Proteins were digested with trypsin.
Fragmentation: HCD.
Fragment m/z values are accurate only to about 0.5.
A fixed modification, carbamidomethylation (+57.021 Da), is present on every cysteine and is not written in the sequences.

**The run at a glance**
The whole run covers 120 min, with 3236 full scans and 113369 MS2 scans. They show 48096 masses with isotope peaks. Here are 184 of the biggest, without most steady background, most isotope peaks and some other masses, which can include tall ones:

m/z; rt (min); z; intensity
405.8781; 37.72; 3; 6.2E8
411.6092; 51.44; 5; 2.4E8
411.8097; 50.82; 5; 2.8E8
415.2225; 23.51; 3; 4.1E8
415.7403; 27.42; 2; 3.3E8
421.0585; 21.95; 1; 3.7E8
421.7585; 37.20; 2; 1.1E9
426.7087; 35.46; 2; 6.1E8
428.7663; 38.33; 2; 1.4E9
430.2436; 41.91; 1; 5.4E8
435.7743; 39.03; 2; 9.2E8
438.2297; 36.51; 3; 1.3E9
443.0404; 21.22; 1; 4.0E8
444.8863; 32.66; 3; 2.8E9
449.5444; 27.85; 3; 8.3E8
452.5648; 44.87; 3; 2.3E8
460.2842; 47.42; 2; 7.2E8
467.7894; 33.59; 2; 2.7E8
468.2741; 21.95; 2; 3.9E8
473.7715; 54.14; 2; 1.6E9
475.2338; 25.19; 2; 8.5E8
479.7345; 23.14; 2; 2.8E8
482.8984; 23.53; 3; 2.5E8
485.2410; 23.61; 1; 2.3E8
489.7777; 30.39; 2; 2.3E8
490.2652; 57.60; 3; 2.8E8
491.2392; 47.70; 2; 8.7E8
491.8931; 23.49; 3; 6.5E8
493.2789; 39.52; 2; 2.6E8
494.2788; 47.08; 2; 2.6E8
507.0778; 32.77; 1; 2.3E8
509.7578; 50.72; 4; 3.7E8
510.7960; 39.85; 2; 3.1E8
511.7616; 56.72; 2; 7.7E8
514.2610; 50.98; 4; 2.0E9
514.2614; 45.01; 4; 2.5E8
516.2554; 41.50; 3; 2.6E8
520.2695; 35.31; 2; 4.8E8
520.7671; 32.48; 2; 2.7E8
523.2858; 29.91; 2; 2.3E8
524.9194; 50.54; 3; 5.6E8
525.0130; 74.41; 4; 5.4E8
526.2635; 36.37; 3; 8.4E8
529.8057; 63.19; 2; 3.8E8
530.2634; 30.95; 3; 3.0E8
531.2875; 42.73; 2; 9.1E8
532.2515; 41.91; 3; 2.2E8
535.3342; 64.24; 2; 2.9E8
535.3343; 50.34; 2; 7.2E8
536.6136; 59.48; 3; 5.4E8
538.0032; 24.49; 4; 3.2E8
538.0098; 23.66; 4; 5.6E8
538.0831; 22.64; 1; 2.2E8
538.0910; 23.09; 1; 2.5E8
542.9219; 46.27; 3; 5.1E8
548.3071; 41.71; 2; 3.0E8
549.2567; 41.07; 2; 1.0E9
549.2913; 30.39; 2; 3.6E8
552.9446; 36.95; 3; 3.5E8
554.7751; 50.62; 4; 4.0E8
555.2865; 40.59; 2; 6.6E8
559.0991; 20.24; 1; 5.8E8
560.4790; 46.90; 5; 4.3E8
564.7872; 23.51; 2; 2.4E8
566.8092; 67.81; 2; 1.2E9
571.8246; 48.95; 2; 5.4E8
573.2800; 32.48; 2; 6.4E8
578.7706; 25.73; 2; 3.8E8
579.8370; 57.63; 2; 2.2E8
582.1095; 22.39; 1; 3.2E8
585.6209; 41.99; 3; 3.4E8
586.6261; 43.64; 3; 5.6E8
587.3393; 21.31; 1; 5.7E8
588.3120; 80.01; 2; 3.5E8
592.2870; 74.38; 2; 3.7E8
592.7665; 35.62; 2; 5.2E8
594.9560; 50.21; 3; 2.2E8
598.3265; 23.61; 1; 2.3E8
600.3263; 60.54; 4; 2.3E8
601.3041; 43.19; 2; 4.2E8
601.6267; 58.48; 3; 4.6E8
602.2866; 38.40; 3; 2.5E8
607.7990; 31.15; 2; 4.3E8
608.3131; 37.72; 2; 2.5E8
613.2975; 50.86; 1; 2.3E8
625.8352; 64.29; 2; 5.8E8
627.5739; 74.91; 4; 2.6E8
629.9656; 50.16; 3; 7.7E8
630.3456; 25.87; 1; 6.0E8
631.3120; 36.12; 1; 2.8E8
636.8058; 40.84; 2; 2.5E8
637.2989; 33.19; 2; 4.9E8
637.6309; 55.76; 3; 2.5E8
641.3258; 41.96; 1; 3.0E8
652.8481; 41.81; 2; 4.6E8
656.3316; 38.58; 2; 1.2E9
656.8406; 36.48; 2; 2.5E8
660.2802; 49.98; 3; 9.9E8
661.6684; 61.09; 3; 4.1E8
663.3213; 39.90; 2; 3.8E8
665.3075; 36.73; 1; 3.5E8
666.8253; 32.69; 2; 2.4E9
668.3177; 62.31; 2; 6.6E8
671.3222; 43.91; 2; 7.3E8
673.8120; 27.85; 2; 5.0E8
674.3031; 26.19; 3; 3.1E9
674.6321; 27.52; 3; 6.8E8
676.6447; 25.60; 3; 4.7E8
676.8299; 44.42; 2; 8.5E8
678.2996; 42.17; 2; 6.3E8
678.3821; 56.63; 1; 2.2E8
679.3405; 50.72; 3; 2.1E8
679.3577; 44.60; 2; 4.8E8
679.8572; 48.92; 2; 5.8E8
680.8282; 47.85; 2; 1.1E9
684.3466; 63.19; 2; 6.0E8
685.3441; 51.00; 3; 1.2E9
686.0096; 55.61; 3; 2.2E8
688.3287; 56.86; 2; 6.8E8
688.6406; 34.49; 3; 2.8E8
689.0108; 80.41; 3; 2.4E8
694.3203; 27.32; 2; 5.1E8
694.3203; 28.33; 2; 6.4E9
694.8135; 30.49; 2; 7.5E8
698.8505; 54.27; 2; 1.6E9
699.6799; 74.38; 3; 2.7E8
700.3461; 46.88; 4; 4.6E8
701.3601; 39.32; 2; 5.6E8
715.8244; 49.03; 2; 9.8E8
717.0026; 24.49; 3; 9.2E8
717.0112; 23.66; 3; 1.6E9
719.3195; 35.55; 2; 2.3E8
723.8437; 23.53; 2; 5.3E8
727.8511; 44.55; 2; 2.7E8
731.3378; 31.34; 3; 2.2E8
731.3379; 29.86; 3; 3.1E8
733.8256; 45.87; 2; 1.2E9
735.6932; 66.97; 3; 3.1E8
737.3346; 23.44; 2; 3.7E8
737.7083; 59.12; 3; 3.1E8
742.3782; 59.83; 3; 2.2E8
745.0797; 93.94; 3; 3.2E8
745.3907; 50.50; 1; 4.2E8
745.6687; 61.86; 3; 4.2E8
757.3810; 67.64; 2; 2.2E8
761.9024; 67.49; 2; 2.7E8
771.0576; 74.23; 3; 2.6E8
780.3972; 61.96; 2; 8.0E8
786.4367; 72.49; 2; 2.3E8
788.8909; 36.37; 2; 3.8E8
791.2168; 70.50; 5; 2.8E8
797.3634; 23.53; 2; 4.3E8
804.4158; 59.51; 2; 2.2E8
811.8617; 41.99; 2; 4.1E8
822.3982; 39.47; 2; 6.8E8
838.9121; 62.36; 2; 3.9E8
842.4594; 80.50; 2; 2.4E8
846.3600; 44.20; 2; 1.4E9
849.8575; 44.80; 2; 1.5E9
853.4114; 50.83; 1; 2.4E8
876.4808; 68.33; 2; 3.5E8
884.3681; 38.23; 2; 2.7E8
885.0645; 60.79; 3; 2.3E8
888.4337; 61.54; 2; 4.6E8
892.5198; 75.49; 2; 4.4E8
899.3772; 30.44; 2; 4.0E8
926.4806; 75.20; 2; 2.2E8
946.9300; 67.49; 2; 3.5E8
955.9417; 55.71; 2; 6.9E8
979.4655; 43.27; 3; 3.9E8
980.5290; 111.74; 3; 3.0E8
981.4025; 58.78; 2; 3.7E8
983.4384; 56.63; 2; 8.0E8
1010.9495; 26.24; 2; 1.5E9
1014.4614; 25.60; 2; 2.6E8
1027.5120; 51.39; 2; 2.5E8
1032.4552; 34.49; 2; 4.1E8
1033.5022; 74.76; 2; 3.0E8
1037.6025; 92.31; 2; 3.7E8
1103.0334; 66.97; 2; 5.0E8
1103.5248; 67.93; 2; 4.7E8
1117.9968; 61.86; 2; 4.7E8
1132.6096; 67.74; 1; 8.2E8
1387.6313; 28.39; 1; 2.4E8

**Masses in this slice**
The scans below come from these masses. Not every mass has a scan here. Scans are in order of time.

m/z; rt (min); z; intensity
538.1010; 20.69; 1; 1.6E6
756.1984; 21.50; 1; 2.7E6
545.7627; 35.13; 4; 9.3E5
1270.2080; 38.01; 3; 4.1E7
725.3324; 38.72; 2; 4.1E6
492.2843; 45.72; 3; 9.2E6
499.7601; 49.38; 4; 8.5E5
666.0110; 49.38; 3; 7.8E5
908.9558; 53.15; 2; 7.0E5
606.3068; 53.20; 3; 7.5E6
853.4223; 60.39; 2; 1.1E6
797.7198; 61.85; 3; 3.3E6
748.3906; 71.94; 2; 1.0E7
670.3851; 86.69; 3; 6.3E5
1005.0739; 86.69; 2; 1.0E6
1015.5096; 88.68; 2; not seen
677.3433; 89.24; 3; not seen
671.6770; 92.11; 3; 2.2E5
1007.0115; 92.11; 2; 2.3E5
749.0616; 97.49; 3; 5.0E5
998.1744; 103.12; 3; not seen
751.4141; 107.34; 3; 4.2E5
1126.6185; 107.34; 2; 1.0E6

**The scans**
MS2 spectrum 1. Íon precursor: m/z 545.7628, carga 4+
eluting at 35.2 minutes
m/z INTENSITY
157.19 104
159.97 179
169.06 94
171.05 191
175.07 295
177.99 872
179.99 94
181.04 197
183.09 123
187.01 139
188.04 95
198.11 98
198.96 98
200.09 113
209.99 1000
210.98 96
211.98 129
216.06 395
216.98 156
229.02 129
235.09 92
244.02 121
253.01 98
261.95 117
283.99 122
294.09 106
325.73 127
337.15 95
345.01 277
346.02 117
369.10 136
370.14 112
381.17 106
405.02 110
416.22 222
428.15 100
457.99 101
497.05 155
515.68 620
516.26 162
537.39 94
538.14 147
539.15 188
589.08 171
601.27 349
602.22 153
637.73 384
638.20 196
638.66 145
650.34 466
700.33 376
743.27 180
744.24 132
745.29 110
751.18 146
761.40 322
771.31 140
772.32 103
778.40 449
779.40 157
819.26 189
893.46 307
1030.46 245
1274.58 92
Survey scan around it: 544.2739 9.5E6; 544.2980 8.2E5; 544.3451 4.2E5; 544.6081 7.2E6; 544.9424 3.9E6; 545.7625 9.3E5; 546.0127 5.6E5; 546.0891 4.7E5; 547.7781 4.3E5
Assignment: SQTNLDSCPFHDQPHLKR
Confidence: 99%
Competing matches: none
Ions assigned:
m/z 175.07: y1
m/z 416.22: y3
m/z 650.34: y5
m/z 325.73: y5^2
m/z 778.40: y6
m/z 893.46: y7
m/z 1030.46: y8
m/z 515.68: y8^2
m/z 1274.58: y10
m/z 637.73: y10^2
m/z 761.40: y12^2
m/z 216.06: b2
m/z 198.11: b2-18
m/z 589.08: b15^3 or y9^2
m/z 779.40: y6 isotope

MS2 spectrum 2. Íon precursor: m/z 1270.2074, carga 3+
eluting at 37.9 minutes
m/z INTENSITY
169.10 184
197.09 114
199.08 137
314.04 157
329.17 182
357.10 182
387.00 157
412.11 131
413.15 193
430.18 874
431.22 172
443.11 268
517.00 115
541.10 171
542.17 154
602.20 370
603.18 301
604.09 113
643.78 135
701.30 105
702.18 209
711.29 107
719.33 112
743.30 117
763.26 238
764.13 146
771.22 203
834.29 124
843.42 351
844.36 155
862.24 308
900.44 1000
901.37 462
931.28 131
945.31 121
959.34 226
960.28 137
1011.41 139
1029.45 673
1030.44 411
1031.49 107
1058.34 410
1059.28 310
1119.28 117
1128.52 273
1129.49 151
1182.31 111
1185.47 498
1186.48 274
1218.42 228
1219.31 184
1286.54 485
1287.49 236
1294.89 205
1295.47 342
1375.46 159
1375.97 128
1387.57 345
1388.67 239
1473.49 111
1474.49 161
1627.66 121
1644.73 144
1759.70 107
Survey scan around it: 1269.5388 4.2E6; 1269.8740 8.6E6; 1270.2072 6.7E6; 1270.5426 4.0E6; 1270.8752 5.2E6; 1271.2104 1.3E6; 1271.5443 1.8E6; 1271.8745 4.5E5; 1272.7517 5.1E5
Assignment: VPTDECCPVCPEGQESPTDQETTGVEGPKGDTGPR + a sodium ion in place of a proton (+21.982 Da) (site open)
Confidence: 40%
Competing matches: none of these 60%
Ions assigned:
m/z 329.17: y3
m/z 430.18: y4
m/z 602.20: y6
m/z 1375.97: y26^2
m/z 1474.49: y28^2
m/z 197.09: b2
m/z 413.15: b4
m/z 702.18: b6
m/z 862.24: b7
m/z 959.34: b8
m/z 1058.34: b9
m/z 1218.42: b10
m/z 412.11: y4-18
m/z 169.10: a2
m/z 834.29: a7
m/z 931.28: a8
m/z 1473.49: a13
m/z 431.22: y4 isotope
m/z 960.28: b8 isotope
m/z 1059.28: b9 isotope
m/z 1219.31: b10 isotope

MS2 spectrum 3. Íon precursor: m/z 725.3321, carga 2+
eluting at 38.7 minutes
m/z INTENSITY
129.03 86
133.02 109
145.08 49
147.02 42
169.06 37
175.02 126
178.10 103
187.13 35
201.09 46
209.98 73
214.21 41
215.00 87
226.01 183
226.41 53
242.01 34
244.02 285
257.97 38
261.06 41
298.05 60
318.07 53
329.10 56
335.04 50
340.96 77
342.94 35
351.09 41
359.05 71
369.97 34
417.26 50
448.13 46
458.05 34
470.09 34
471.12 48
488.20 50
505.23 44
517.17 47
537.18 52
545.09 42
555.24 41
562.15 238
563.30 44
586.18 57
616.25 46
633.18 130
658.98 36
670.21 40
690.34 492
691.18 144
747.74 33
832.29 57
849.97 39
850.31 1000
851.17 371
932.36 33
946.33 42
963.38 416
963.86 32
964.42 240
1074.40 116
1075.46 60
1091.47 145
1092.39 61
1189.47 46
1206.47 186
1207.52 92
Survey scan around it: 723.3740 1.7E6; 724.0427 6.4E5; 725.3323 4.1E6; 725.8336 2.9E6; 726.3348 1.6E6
Assignment: GSVDQLCGAGGLCR
Confidence: 99%
Competing matches: none
Ions assigned:
m/z 175.02: y1
m/z 335.04: y2
m/z 448.13: y3
m/z 505.23: y4
m/z 562.15: y5
m/z 633.18: y6
m/z 690.34: y7
m/z 850.31: y8
m/z 963.38: y9
m/z 1091.47: y10
m/z 1206.47: y11
m/z 145.08: b2
m/z 244.02: b3
m/z 359.05: b4
m/z 318.07: y2-17
m/z 488.20: y4-17
m/z 545.09: y5-17
m/z 616.25: y6-17
m/z 832.29: y8-18
m/z 946.33: y9-17
m/z 1074.40: y10-17
m/z 1189.47: y11-17
m/z 226.01: b3-18
m/z 470.09: b5-17
m/z 563.30: y5 isotope
m/z 691.18: y7 isotope
m/z 851.17: y8 isotope
m/z 1075.46: y10-17 isotope
m/z 1092.39: y10 isotope
m/z 1207.52: y11 isotope

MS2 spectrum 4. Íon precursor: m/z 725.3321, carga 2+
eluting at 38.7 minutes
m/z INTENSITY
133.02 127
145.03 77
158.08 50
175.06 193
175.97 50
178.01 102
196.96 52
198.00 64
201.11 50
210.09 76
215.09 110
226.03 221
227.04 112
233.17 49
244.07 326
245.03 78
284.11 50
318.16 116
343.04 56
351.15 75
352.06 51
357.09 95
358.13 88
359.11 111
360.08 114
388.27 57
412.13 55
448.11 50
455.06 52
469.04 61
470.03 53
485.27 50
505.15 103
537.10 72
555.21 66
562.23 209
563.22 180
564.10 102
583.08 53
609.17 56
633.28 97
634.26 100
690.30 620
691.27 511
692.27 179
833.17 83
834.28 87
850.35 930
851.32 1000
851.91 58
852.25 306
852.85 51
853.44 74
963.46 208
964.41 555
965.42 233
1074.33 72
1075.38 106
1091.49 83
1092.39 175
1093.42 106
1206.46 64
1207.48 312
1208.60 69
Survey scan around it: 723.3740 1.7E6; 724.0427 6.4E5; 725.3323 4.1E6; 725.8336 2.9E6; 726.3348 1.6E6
Same precursor as scan 3 and at about the same time. The peaks in common include that scan's y4, y5, y6, y7, y8, y9, y10 and y11.
Assignment: GSVDQLCGAGGLCR
Confidence: 99%
Competing matches: none
Ions assigned:
m/z 175.06: y1
m/z 448.11: y3
m/z 505.15: y4
m/z 562.23: y5
m/z 633.28: y6
m/z 690.30: y7
m/z 850.35: y8
m/z 963.46: y9
m/z 1091.49: y10
m/z 1206.46: y11
m/z 145.03: b2
m/z 244.07: b3
m/z 359.11: b4
m/z 158.08: y1-17
m/z 318.16: y2-17
m/z 226.03: b3-18
m/z 469.04: b5-18
m/z 583.08: b6-17

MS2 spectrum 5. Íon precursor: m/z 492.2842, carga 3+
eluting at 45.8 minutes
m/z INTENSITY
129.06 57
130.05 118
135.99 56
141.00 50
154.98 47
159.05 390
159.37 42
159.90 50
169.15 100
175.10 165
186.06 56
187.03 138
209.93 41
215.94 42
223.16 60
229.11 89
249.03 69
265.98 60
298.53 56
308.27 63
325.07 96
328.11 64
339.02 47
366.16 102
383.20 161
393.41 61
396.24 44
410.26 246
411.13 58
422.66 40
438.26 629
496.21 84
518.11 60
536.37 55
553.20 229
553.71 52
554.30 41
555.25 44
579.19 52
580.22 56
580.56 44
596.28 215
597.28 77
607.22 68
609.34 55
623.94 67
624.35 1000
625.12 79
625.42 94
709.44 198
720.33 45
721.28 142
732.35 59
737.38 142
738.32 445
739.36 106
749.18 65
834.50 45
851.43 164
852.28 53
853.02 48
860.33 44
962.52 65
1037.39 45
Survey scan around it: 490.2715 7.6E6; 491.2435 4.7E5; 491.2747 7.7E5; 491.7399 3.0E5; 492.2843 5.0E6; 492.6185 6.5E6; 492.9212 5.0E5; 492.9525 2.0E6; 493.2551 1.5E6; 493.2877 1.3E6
Assignment: RPAIWLNAGLHAR
Confidence: 65%
Competing matches: RPAIWLNAGIHAR 35%
Ions assigned (best match):
m/z 175.10: y1
m/z 383.20: y3
m/z 496.21: y4
m/z 553.20: y5
m/z 738.32: y7
m/z 325.07: b3
m/z 438.26: b4
m/z 737.38: b6
m/z 229.11: y2-17
m/z 366.16: y3-17
m/z 721.28: y7-17
m/z 129.06: a1
m/z 410.26: a4
m/z 596.28: a5
m/z 709.44: a6
m/z 624.35: y6 or b5
m/z 851.43: y8 or b7
m/z 159.05: immonium W
m/z 739.36: y7 isotope

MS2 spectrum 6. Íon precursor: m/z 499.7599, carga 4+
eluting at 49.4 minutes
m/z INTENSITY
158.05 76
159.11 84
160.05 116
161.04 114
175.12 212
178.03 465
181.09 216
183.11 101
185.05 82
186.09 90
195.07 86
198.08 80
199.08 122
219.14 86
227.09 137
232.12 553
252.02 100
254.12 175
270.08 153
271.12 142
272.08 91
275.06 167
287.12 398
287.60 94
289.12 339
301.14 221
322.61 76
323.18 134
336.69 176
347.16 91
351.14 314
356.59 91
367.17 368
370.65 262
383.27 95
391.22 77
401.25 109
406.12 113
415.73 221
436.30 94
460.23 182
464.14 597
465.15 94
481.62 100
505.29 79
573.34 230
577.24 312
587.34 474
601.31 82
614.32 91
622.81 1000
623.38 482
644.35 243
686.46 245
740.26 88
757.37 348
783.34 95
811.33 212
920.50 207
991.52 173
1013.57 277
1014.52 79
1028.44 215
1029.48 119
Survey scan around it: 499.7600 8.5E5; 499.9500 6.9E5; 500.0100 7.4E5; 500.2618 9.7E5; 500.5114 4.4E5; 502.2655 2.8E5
Assignment: CQPPPGDPRPLHALLDGR
Confidence: 99%
Competing matches: none
Ions assigned:
m/z 175.12: y1
m/z 232.12: y2
m/z 347.16: y3
m/z 460.23: y4
m/z 573.34: y5
m/z 287.12: y5^2
m/z 644.35: y6
m/z 322.61: y6^2
m/z 391.22: y7^2
m/z 991.52: y9
m/z 622.81: y11^2
m/z 757.37: y14^2
m/z 505.29: y14^3
m/z 289.12: b2
m/z 158.05: y1-17

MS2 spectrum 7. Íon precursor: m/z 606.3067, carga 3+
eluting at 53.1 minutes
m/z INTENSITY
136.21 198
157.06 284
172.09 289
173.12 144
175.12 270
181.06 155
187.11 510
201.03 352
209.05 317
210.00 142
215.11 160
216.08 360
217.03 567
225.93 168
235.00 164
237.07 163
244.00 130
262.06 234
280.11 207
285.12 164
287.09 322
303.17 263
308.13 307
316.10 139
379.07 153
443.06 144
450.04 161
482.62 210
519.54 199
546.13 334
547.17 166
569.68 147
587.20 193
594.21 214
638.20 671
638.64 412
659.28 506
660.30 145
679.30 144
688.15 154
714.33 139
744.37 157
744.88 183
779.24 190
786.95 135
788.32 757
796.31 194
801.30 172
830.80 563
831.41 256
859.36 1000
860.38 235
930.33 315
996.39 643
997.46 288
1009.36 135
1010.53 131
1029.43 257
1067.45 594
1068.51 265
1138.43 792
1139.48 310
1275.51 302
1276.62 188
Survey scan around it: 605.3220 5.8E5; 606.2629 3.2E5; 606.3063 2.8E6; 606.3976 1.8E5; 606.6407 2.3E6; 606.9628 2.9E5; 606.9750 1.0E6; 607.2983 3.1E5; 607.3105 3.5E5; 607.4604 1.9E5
Assignment: [Carbamyl]-ISQAVHAAHAEINEAGR
Confidence: 85%
Competing matches: none of these 15%
Ions assigned:
m/z 175.12: y1
m/z 303.17: y3
m/z 546.13: y5
m/z 659.28: y6
m/z 788.32: y7
m/z 859.36: y8
m/z 996.39: y9
m/z 1067.45: y10
m/z 1138.43: y11
m/z 569.68: y11^2
m/z 1275.51: y12
m/z 638.20: y12^2
m/z 688.15: y13^2
m/z 482.62: y14^3
m/z 830.80: y16^2
m/z 157.06: b1
m/z 244.00: b2
m/z 443.06: b4
m/z 679.30: b6
m/z 1029.43: b10
m/z 285.12: y3-18
m/z 714.33: y14-18^2
m/z 216.08: a2
m/z 660.30: y6 isotope
m/z 860.38: y8 isotope
m/z 997.46: y9 isotope
m/z 1068.51: y10 isotope
m/z 1139.48: y11 isotope
m/z 1276.62: y12 isotope

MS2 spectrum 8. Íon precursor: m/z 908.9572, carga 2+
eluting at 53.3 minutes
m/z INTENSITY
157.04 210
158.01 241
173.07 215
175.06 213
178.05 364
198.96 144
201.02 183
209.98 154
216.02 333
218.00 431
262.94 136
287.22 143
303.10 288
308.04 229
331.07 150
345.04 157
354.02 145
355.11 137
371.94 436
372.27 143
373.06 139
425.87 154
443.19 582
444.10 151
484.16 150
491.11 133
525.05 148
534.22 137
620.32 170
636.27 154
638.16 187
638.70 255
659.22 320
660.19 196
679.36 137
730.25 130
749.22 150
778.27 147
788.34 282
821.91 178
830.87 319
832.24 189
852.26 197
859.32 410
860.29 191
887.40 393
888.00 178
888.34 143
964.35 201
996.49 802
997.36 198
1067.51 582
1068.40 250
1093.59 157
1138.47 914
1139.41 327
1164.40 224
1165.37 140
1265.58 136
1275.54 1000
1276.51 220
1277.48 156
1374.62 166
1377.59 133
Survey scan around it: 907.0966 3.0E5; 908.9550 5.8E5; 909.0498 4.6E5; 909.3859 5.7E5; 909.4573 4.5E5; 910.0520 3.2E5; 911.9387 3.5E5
Same neutral mass as scan 7, at another charge and at about the same time. The peaks in common include that scan's y7, y8, y9, y10, y11, y12, y12^2 and y16^2.
Assignment: [Carbamyl]-ISQAVHAAHAEINEAGR
Confidence: 80%
Competing matches: none of these 20%
Ions assigned:
m/z 175.06: y1
m/z 303.10: y3
m/z 659.22: y6
m/z 788.34: y7
m/z 859.32: y8
m/z 996.49: y9
m/z 1067.51: y10
m/z 534.22: y10^2
m/z 1138.47: y11
m/z 1275.54: y12
m/z 638.16: y12^2
m/z 1374.62: y13
m/z 830.87: y16^2
m/z 157.04: b1
m/z 371.94: b3
m/z 443.19: b4
m/z 679.36: b6
m/z 636.27: b12^2
m/z 158.01: y1-17
m/z 354.02: b3-18
m/z 216.02: a2
m/z 821.91: b16^2 or y16-18^2
m/z 444.10: b4 isotope
m/z 860.29: y8 isotope
m/z 997.36: y9 isotope
m/z 1068.40: y10 isotope
m/z 1139.41: y11 isotope
m/z 1276.51: y12 isotope

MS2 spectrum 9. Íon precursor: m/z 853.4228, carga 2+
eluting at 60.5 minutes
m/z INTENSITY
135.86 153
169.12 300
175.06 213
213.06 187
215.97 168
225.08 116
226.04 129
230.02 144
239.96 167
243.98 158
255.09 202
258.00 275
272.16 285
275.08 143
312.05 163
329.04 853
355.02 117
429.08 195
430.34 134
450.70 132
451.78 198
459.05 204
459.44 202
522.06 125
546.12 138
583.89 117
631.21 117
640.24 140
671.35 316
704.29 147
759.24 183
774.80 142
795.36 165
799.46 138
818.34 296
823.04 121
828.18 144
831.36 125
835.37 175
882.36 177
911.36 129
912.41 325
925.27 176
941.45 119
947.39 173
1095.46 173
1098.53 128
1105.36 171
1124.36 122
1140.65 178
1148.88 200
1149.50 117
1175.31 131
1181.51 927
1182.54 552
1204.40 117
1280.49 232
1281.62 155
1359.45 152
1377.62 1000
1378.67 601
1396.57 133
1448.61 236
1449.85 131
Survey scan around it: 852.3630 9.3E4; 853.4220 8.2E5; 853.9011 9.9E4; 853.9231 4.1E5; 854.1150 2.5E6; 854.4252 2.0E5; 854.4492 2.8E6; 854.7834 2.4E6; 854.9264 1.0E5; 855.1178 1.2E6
Assignment: CPAPVSFENGVYIPR
Confidence: 99%
Competing matches: none
Ions assigned:
m/z 175.06: y1
m/z 272.16: y2
m/z 704.29: y6
m/z 818.34: y7
m/z 947.39: y8
m/z 1181.51: y10
m/z 1280.49: y11
m/z 1377.62: y12
m/z 1448.61: y13
m/z 258.00: b2
m/z 329.04: b3
m/z 759.24: b7
m/z 255.09: y2-17
m/z 239.96: b2-18
m/z 230.02: a2
m/z 135.86: immonium Y
m/z 1182.54: y10 isotope
m/z 1281.62: y11 isotope
m/z 1378.67: y12 isotope

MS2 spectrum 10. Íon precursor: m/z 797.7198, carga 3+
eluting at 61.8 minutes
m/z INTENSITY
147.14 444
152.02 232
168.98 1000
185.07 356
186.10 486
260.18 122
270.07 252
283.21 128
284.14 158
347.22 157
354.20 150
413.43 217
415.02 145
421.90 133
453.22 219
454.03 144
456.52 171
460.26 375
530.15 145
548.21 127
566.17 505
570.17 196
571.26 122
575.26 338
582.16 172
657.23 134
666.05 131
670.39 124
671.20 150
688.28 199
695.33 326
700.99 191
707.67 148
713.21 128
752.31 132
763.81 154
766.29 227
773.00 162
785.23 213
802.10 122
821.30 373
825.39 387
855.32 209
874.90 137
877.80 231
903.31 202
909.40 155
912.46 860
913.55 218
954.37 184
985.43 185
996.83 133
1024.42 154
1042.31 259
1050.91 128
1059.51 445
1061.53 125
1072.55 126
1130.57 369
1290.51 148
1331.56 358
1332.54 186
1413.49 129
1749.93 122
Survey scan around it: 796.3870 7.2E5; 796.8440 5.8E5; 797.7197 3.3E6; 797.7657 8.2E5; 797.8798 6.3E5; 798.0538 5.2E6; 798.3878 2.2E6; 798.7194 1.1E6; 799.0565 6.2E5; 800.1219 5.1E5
Assignment: GQPATMSCNISNAFSHIN[Deamidated]ISLK
Confidence: 99%
Competing matches: none
Ions assigned:
m/z 147.14: y1
m/z 260.18: y2
m/z 347.22: y3
m/z 460.26: y4
m/z 575.26: y5
m/z 688.28: y6
m/z 825.39: y7
m/z 413.43: y7^2
m/z 912.46: y8
m/z 1059.51: y9
m/z 1130.57: y10
m/z 1331.56: y12
m/z 903.31: y16^2
m/z 186.10: b2
m/z 283.21: b3
m/z 354.20: b4
m/z 909.40: b17^2
m/z 670.39: y6-18
m/z 168.98: b2-17
m/z 1042.31: b10-18
m/z 913.55: y8 isotope

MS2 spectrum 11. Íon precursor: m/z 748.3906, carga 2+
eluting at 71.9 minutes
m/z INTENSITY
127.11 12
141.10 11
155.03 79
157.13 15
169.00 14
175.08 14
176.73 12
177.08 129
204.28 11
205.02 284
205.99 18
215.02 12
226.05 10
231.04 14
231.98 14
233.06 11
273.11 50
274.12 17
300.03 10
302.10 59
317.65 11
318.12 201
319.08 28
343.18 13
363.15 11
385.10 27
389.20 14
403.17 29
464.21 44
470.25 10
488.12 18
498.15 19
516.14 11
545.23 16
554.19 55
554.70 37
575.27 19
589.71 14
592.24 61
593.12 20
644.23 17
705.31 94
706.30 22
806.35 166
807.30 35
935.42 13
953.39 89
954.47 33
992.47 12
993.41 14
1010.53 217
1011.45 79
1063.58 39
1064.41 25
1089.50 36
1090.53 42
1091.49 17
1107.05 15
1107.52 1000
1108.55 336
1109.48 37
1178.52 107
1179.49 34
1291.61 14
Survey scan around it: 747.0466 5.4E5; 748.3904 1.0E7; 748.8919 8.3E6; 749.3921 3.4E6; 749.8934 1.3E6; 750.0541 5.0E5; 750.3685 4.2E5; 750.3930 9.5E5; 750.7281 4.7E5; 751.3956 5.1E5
Assignment: GFLAPGFTLQTMGR
Confidence: 99%
Competing matches: none
Ions assigned:
m/z 175.08: y1
m/z 363.15: y3
m/z 464.21: y4
m/z 592.24: y5
m/z 705.31: y6
m/z 806.35: y7
m/z 953.39: y8
m/z 1010.53: y9
m/z 1107.52: y10
m/z 554.19: y10^2
m/z 1178.52: y11
m/z 205.02: b2
m/z 318.12: b3
m/z 1089.50: y10-18
m/z 1090.53: y10-17
m/z 177.08: a2
m/z 593.12: y5 isotope
m/z 706.30: y6 isotope
m/z 807.30: y7 isotope
m/z 954.47: y8 isotope
m/z 1011.45: y9 isotope
m/z 1091.49: y10-17 isotope
m/z 1108.55: y10 isotope
m/z 1179.49: y11 isotope

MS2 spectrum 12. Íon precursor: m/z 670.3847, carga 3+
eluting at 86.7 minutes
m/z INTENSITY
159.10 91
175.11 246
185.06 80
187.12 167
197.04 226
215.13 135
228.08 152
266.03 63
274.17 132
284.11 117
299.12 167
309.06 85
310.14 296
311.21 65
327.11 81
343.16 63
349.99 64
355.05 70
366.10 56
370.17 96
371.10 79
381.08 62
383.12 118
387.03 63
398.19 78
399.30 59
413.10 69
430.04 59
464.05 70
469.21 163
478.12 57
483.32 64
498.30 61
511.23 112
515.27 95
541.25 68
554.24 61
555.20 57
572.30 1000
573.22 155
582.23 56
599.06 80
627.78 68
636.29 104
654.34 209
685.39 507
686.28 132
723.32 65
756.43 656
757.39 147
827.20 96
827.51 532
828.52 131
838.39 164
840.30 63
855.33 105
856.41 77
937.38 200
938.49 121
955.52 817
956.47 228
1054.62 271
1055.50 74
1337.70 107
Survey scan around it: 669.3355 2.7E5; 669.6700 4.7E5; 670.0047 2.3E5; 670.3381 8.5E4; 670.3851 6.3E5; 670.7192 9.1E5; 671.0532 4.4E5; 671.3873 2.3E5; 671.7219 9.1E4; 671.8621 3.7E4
Assignment: ITLAGSEPSVVQAALGQLVR
Confidence: 99%
Competing matches: none
Ions assigned:
m/z 175.11: y1
m/z 274.17: y2
m/z 572.30: y5
m/z 685.39: y6
m/z 343.16: y6^2
m/z 756.43: y7
m/z 827.51: y8
m/z 1337.70: y13
m/z 215.13: b2
m/z 498.30: y4-17
m/z 554.24: y5-18
m/z 197.04: b2-18
m/z 310.14: b3-18
m/z 838.39: b9-18
m/z 469.21: b10-18^2
m/z 187.12: a2
m/z 515.27: y4 or a6
m/z 955.52: y9 or b10
m/z 1054.62: y10 or b11
m/z 573.22: y5 isotope
m/z 686.28: y6 isotope
m/z 757.39: y7 isotope
m/z 828.52: y8 isotope

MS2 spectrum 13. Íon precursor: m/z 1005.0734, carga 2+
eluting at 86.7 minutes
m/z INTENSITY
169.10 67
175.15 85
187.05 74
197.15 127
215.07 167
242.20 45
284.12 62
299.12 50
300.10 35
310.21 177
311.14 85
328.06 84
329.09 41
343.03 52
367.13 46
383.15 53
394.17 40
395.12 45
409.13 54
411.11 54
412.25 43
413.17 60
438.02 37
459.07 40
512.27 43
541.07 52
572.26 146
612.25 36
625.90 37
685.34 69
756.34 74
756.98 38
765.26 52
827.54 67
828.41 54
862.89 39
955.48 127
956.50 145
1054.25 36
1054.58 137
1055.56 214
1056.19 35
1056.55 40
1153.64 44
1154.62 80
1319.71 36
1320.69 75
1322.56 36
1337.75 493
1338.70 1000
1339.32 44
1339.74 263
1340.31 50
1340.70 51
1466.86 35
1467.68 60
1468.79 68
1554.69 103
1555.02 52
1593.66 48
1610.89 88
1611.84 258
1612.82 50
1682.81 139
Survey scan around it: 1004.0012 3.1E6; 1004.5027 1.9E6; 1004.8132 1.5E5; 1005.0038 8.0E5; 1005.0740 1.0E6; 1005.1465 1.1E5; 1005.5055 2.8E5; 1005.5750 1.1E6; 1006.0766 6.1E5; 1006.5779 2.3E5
The same neutral mass as scan 12, at another charge and at about the same time. Shared peaks include scan 12's b2, y1, y5, y6, y7, y8 and y13.
Assignment: ITLAGSEPSVVQAALGQLVR
Confidence: 99%
Competing matches: none
Ions assigned:
m/z 175.15: y1
m/z 572.26: y5
m/z 685.34: y6
m/z 756.34: y7
m/z 827.54: y8
m/z 1054.58: y10
m/z 1153.64: y11
m/z 1337.75: y13
m/z 1610.89: y16
m/z 215.07: b2
m/z 328.06: b3
m/z 1319.71: y13-18
m/z 1320.69: y13-17
m/z 197.15: b2-18
m/z 310.21: b3-18
m/z 187.05: a2
m/z 1154.62: a12
m/z 955.48: y9 or b10

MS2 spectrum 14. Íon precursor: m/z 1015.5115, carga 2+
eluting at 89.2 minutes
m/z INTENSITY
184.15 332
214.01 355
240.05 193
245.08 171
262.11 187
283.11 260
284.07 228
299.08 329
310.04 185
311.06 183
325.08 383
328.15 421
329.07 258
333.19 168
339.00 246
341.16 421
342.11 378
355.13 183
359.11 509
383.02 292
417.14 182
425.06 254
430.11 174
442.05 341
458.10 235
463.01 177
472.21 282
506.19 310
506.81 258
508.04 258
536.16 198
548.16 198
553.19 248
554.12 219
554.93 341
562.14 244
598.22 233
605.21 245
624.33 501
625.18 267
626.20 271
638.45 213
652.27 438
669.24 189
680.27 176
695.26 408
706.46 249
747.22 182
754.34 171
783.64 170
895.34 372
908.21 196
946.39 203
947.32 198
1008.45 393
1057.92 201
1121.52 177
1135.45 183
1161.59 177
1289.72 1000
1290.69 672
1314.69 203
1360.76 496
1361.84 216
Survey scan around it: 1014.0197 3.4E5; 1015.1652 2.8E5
Assignment: NPFM[Oxidation]YAPAILSLAAQYDK as its M+1 isotope
Confidence: 99%
Competing matches: none
Ions assigned:
m/z 262.11: y2
m/z 425.06: y3
m/z 553.19: y4
m/z 624.33: y5
m/z 695.26: y6
m/z 895.34: y8
m/z 1008.45: y9
m/z 1121.52: y10
m/z 1289.72: y12
m/z 1360.76: y13
m/z 359.11: b3
m/z 506.19: b4
m/z 669.24: b5
m/z 245.08: y2-17
m/z 536.16: y4-17
m/z 341.16: b3-18
m/z 652.27: b5-17
m/z 184.15: a2
m/z 625.18: y5 isotope
m/z 1290.69: y12 isotope
m/z 1361.84: y13 isotope

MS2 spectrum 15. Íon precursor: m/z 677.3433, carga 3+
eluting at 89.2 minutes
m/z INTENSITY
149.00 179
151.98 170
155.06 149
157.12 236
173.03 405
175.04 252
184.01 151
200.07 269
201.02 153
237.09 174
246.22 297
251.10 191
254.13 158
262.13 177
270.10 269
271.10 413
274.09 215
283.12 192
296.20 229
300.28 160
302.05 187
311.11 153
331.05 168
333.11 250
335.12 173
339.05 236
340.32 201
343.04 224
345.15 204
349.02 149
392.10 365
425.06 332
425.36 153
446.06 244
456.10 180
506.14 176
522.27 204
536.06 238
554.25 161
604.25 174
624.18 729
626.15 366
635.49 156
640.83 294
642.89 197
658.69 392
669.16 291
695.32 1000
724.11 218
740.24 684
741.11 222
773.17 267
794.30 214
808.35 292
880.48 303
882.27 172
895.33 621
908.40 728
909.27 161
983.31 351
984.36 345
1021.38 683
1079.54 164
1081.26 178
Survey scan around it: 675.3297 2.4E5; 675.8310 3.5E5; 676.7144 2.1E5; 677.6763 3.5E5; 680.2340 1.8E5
Assignment: NPFM[Oxidation]YAPAILSLAAQYDK as its M+1 isotope
Confidence: 95%
Competing matches: none
Ions assigned:
m/z 262.13: y2
m/z 425.06: y3
m/z 624.18: y5
m/z 695.32: y6
m/z 808.35: y7
m/z 895.33: y8
m/z 506.14: b4
m/z 669.16: b5
m/z 740.24: b6
m/z 908.40: b8
m/z 1021.38: b9
m/z 658.69: b12-18^2
m/z 184.01: a2
m/z 331.05: a3
m/z 741.11: b6 isotope

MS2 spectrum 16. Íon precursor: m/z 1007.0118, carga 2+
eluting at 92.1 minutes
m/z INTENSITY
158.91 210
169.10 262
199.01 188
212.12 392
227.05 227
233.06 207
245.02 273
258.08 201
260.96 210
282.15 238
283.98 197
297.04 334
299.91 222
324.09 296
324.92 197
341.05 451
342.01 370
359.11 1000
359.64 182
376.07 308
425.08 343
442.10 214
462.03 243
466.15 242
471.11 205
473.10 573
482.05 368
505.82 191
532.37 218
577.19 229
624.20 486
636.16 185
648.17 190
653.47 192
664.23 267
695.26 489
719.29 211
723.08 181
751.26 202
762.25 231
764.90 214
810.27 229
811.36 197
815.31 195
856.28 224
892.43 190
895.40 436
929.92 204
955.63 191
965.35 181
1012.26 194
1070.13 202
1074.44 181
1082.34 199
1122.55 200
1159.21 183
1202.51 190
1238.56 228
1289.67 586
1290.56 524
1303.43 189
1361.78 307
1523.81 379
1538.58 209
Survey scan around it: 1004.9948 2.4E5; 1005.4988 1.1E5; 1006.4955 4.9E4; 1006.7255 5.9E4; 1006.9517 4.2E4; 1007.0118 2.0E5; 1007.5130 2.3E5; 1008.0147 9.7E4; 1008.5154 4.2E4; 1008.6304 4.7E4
Assignment: NPFMYAPAILSLAAQYDK
Confidence: 99%
Competing matches: none
Ions assigned:
m/z 425.08: y3
m/z 624.20: y5
m/z 695.26: y6
m/z 895.40: y8
m/z 1289.67: y12
m/z 1523.81: y14
m/z 212.12: b2
m/z 359.11: b3
m/z 892.43: b8
m/z 245.02: y2-17
m/z 341.05: b3-18
m/z 473.10: b4-17
m/z 636.16: b5-17
m/z 1290.56: y12 isotope

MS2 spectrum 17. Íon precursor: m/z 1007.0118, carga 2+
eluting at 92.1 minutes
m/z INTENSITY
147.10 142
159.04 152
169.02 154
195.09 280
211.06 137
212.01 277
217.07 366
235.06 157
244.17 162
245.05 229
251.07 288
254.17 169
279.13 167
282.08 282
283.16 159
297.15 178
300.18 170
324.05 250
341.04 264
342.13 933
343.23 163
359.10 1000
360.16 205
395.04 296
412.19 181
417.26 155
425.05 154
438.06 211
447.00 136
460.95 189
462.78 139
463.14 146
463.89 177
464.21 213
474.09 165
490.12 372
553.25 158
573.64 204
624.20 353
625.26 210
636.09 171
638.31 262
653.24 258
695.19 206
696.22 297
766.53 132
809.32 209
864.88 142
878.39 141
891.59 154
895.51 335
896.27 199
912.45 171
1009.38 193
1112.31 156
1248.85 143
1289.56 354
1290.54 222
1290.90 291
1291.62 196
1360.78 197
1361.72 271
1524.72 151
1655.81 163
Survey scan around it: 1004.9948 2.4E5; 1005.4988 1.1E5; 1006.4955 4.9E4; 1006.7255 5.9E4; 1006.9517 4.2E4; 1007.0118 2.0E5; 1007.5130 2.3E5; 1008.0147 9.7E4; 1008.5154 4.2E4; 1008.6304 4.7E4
Same precursor as scan 16 and at about the same time. The peaks in common include scan 16's b2, b3, y3, y5, y6, y8 and y12.
Assignment: NPFMYAPAILSLAAQYDK
Confidence: 99%
Competing matches: none
Ions assigned:
m/z 147.10: y1
m/z 425.05: y3
m/z 553.25: y4
m/z 624.20: y5
m/z 695.19: y6
m/z 895.51: y8
m/z 1289.56: y12
m/z 1360.78: y13
m/z 212.01: b2
m/z 359.10: b3
m/z 490.12: b4
m/z 653.24: b5
m/z 245.05: y2-17
m/z 878.39: y8-17
m/z 195.09: b2-17
m/z 341.04: b3-18
m/z 342.13: b3-17
m/z 636.09: b5-17
m/z 696.22: a6
m/z 360.16: b3 isotope
m/z 1290.54: y12 isotope

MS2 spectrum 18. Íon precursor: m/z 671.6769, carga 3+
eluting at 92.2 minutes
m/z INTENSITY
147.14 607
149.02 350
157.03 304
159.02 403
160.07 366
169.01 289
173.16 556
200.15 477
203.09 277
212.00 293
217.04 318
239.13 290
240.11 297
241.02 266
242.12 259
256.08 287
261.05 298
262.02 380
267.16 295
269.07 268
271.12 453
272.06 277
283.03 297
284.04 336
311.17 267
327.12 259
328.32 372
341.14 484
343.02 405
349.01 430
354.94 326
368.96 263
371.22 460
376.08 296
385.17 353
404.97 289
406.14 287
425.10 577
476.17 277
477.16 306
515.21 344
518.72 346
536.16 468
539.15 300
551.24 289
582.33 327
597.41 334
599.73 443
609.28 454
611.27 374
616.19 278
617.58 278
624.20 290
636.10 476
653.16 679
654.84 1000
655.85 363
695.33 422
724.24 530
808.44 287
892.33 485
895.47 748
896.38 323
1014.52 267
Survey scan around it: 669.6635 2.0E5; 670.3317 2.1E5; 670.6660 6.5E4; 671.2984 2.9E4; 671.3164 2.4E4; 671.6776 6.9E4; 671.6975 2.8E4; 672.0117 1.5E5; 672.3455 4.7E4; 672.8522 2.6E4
The same neutral mass as scan 16, at another charge and at about the same time. Shared peaks include that scan's b2, b8, y3, y5 and y8.
Assignment: NPFMYAPAILSLAAQYDK
Confidence: 99%
Competing matches: none
Ions assigned:
m/z 147.14: y1
m/z 262.02: y2
m/z 425.10: y3
m/z 624.20: y5
m/z 808.44: y7
m/z 895.47: y8
m/z 212.00: b2
m/z 653.16: b5
m/z 327.12: b5^2
m/z 724.24: b6
m/z 892.33: b8
m/z 341.14: b3-18
m/z 695.33: y6 or b13^2
m/z 896.38: y8 isotope

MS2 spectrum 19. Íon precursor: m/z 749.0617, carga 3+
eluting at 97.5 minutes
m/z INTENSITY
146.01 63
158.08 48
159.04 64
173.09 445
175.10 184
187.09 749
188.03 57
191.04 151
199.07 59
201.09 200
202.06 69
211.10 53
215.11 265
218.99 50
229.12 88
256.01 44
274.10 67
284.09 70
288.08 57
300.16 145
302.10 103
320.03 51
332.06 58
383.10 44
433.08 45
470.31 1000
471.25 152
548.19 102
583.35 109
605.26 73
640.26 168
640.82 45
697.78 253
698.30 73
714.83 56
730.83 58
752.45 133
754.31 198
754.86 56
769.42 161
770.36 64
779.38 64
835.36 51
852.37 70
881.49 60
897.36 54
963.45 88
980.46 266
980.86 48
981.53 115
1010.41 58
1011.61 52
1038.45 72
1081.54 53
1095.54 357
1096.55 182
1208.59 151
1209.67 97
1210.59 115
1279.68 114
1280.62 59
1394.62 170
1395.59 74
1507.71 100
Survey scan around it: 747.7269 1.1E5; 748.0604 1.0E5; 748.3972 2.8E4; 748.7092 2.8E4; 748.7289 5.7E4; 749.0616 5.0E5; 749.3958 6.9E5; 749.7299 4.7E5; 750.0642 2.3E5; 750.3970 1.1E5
Assignment: WLLGTRMHRLESFDLASGR
Confidence: 85%
Competing matches: GLLDVLPKNSLEDLTAEDFR 10%
Ions assigned (best match):
m/z 175.10: y1
m/z 383.10: y7^2
m/z 852.37: y8
m/z 548.19: y10^2
m/z 300.16: b2
m/z 470.31: b4
m/z 697.78: b11^2
m/z 158.08: y1-17
m/z 215.11: y2-17
m/z 302.10: y3-17
m/z 835.36: y8-17
m/z 471.25: b4 isotope

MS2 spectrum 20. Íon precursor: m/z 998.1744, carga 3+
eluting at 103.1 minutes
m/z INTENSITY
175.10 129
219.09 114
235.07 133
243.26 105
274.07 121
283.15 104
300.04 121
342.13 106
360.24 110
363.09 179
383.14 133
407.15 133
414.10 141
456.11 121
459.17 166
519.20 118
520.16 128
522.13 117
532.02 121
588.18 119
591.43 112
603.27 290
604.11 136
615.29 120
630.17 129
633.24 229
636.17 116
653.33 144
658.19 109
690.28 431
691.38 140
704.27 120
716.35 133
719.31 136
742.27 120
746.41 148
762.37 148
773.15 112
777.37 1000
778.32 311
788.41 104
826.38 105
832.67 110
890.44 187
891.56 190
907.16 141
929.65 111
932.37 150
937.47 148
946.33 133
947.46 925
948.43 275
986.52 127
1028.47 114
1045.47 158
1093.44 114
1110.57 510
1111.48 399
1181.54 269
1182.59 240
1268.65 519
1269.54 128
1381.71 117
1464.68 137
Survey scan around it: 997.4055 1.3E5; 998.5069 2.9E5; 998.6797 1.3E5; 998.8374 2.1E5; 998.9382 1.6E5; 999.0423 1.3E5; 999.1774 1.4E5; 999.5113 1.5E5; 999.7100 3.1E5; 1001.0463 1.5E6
Assignment: LDASFVIEGIGQYAFLSAYGISSGSGAVGR
Confidence: 99%
Competing matches: none
Ions assigned:
m/z 175.10: y1
m/z 459.17: y5
m/z 603.27: y7
m/z 690.28: y8
m/z 777.37: y9
m/z 890.44: y10
m/z 947.46: y11
m/z 1110.57: y12
m/z 1181.54: y13
m/z 591.43: y13^2
m/z 1268.65: y14
m/z 1381.71: y15
m/z 300.04: b3
m/z 633.24: b6
m/z 746.41: b7
m/z 932.37: b9
m/z 1045.47: b10
m/z 1464.68: b14
m/z 1093.44: y12-17
m/z 615.29: b6-18
m/z 604.11: y7 isotope
m/z 778.32: y9 isotope
m/z 948.43: y11 isotope
m/z 1111.48: y12 isotope
m/z 1182.59: y13 isotope
m/z 1269.54: y14 isotope

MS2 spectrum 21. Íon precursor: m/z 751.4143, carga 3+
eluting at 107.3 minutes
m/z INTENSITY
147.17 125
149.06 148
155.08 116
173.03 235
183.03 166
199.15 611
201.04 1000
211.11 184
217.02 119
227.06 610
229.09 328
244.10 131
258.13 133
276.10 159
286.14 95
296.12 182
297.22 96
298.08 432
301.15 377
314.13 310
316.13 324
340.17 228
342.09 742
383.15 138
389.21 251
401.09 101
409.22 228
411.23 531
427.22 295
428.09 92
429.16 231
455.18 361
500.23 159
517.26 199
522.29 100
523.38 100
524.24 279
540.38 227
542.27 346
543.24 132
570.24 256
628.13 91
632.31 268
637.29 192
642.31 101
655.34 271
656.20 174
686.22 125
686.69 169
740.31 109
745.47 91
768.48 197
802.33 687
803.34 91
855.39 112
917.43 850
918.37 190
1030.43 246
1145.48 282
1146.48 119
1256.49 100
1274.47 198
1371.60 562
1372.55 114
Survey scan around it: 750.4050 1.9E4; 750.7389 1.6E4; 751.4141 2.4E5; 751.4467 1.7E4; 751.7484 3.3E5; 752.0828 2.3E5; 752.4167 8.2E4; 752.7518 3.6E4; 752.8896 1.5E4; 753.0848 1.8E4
Assignment: DLSLLILLPEDIDGLDQLEK
Confidence: 99%
Competing matches: none
Ions assigned:
m/z 147.17: y1
m/z 276.10: y2
m/z 389.21: y3
m/z 517.26: y4
m/z 632.31: y5
m/z 802.33: y7
m/z 917.43: y8
m/z 1030.43: y9
m/z 1145.48: y10
m/z 1274.47: y11
m/z 1371.60: y12
m/z 686.69: y12^2
m/z 229.09: b2
m/z 316.13: b3
m/z 429.16: b4
m/z 542.27: b5
m/z 655.34: b6
m/z 768.48: b7
m/z 258.13: y2-18
m/z 500.23: y4-17
m/z 211.11: b2-18
m/z 298.08: b3-18
m/z 411.23: b4-18
m/z 524.24: b5-18
m/z 201.04: a2
m/z 543.24: b5 isotope
m/z 803.34: y7 isotope
m/z 918.37: y8 isotope
m/z 1146.48: y10 isotope
m/z 1372.55: y12 isotope

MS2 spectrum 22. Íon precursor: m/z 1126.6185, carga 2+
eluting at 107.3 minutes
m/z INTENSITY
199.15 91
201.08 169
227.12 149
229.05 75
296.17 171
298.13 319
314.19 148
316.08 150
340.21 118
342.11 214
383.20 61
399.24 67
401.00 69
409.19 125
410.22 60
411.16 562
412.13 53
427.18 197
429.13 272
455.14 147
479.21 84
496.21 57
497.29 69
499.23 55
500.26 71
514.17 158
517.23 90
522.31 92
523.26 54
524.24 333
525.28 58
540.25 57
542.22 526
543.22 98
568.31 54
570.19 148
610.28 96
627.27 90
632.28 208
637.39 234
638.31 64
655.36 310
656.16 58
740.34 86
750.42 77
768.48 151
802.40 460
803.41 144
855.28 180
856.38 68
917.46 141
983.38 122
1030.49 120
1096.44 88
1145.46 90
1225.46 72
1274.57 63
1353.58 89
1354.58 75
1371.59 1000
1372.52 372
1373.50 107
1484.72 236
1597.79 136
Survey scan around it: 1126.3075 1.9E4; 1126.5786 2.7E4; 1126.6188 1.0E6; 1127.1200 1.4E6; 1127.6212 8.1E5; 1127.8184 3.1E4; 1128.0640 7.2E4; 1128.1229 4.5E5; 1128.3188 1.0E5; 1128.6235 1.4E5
Same neutral mass as scan 21, in a different charge state and at about the same time. Recurring here: scan 21's y4, y5, y7, y8, y9, y10, y11 and y12.
Assignment: DLSLLILLPEDIDGLDQLEK
Confidence: 99%
Competing matches: none
Ions assigned:
m/z 517.23: y4
m/z 632.28: y5
m/z 802.40: y7
m/z 917.46: y8
m/z 1030.49: y9
m/z 1145.46: y10
m/z 1274.57: y11
m/z 1371.59: y12
m/z 1484.72: y13
m/z 1597.79: y14
m/z 229.05: b2
m/z 316.08: b3
m/z 429.13: b4
m/z 542.22: b5
m/z 655.36: b6
m/z 768.48: b7
m/z 499.23: y4-18
m/z 500.26: y4-17
m/z 1353.58: y12-18
m/z 298.13: b3-18
m/z 411.16: b4-18
m/z 524.24: b5-18
m/z 637.39: b6-18
m/z 750.42: b7-18
m/z 201.08: a2
m/z 627.27: a6
m/z 543.22: b5 isotope
m/z 638.31: b6-18 isotope
m/z 803.41: y7 isotope
m/z 1372.52: y12 isotope

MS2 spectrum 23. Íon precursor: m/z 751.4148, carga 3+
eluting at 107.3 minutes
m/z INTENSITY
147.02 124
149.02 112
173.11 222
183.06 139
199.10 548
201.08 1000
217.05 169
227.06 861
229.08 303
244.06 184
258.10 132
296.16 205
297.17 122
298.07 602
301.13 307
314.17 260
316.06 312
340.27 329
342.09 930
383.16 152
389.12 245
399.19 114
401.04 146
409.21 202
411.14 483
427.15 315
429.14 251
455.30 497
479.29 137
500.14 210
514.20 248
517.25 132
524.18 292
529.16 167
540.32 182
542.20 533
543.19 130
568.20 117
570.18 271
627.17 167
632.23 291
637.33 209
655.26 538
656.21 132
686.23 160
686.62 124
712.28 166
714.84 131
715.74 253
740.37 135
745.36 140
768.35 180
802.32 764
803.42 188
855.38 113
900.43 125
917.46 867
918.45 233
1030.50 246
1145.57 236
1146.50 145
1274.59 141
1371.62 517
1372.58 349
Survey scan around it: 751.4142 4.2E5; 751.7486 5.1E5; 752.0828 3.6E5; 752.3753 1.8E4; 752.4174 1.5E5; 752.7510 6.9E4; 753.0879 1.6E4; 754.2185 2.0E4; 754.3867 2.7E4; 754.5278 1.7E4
Same neutral mass as scan 22, at another charge and at about the same time. The peaks in common include scan 22's y4, y5, y7, y8, y9, y10, y11 and y12.
Assignment: DLSLLILLPEDIDGLDQLEK
Confidence: 99%
Competing matches: none
Ions assigned:
m/z 147.02: y1
m/z 389.12: y3
m/z 517.25: y4
m/z 632.23: y5
m/z 745.36: y6
m/z 802.32: y7
m/z 917.46: y8
m/z 1030.50: y9
m/z 1145.57: y10
m/z 1274.59: y11
m/z 1371.62: y12
m/z 686.23: y12^2
m/z 229.08: b2
m/z 316.06: b3
m/z 429.14: b4
m/z 542.20: b5
m/z 655.26: b6
m/z 768.35: b7
m/z 258.10: y2-18
m/z 900.43: y8-17
m/z 298.07: b3-18
m/z 411.14: b4-18
m/z 524.18: b5-18
m/z 637.33: b6-18
m/z 201.08: a2
m/z 514.20: a5
m/z 740.37: a7
m/z 543.19: b5 isotope
m/z 656.21: b6 isotope
m/z 803.42: y7 isotope
m/z 918.45: y8 isotope
m/z 1146.50: y10 isotope
m/z 1372.58: y12 isotope

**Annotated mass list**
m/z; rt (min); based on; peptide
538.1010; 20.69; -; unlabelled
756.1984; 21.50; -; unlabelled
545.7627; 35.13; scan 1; SQTNLDSCPFHDQPHLKR
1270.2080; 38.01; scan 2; VPTDECCPVCPEGQESPTDQETTGVEGPKGDTGPR + a sodium ion in place of a proton (+21.982 Da) (site open) (only a guess)
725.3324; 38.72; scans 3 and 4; GSVDQLCGAGGLCR
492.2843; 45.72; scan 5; RPAIWLNAGLHAR (I or L uncertain)
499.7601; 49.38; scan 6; CQPPPGDPRPLHALLDGR
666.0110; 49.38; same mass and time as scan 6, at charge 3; CQPPPGDPRPLHALLDGR
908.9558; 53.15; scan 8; [Carbamyl]-ISQAVHAAHAEINEAGR (uncertain)
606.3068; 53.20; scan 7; [Carbamyl]-ISQAVHAAHAEINEAGR
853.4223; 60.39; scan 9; CPAPVSFENGVYIPR
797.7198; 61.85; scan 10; GQPATMSCNISNAFSHIN[Deamidated]ISLK
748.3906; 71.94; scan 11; GFLAPGFTLQTMGR
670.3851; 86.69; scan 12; ITLAGSEPSVVQAALGQLVR
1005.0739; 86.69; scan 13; ITLAGSEPSVVQAALGQLVR
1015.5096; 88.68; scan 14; NPFM[Oxidation]YAPAILSLAAQYDK as its M+1 isotope
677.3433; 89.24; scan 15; NPFM[Oxidation]YAPAILSLAAQYDK as its M+1 isotope
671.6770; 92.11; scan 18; NPFMYAPAILSLAAQYDK
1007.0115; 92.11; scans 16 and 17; NPFMYAPAILSLAAQYDK
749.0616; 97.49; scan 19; WLLGTRMHRLESFDLASGR
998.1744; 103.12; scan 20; LDASFVIEGIGQYAFLSAYGISSGSGAVGR
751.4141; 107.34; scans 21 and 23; DLSLLILLPEDIDGLDQLEK
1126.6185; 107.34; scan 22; DLSLLILLPEDIDGLDQLEK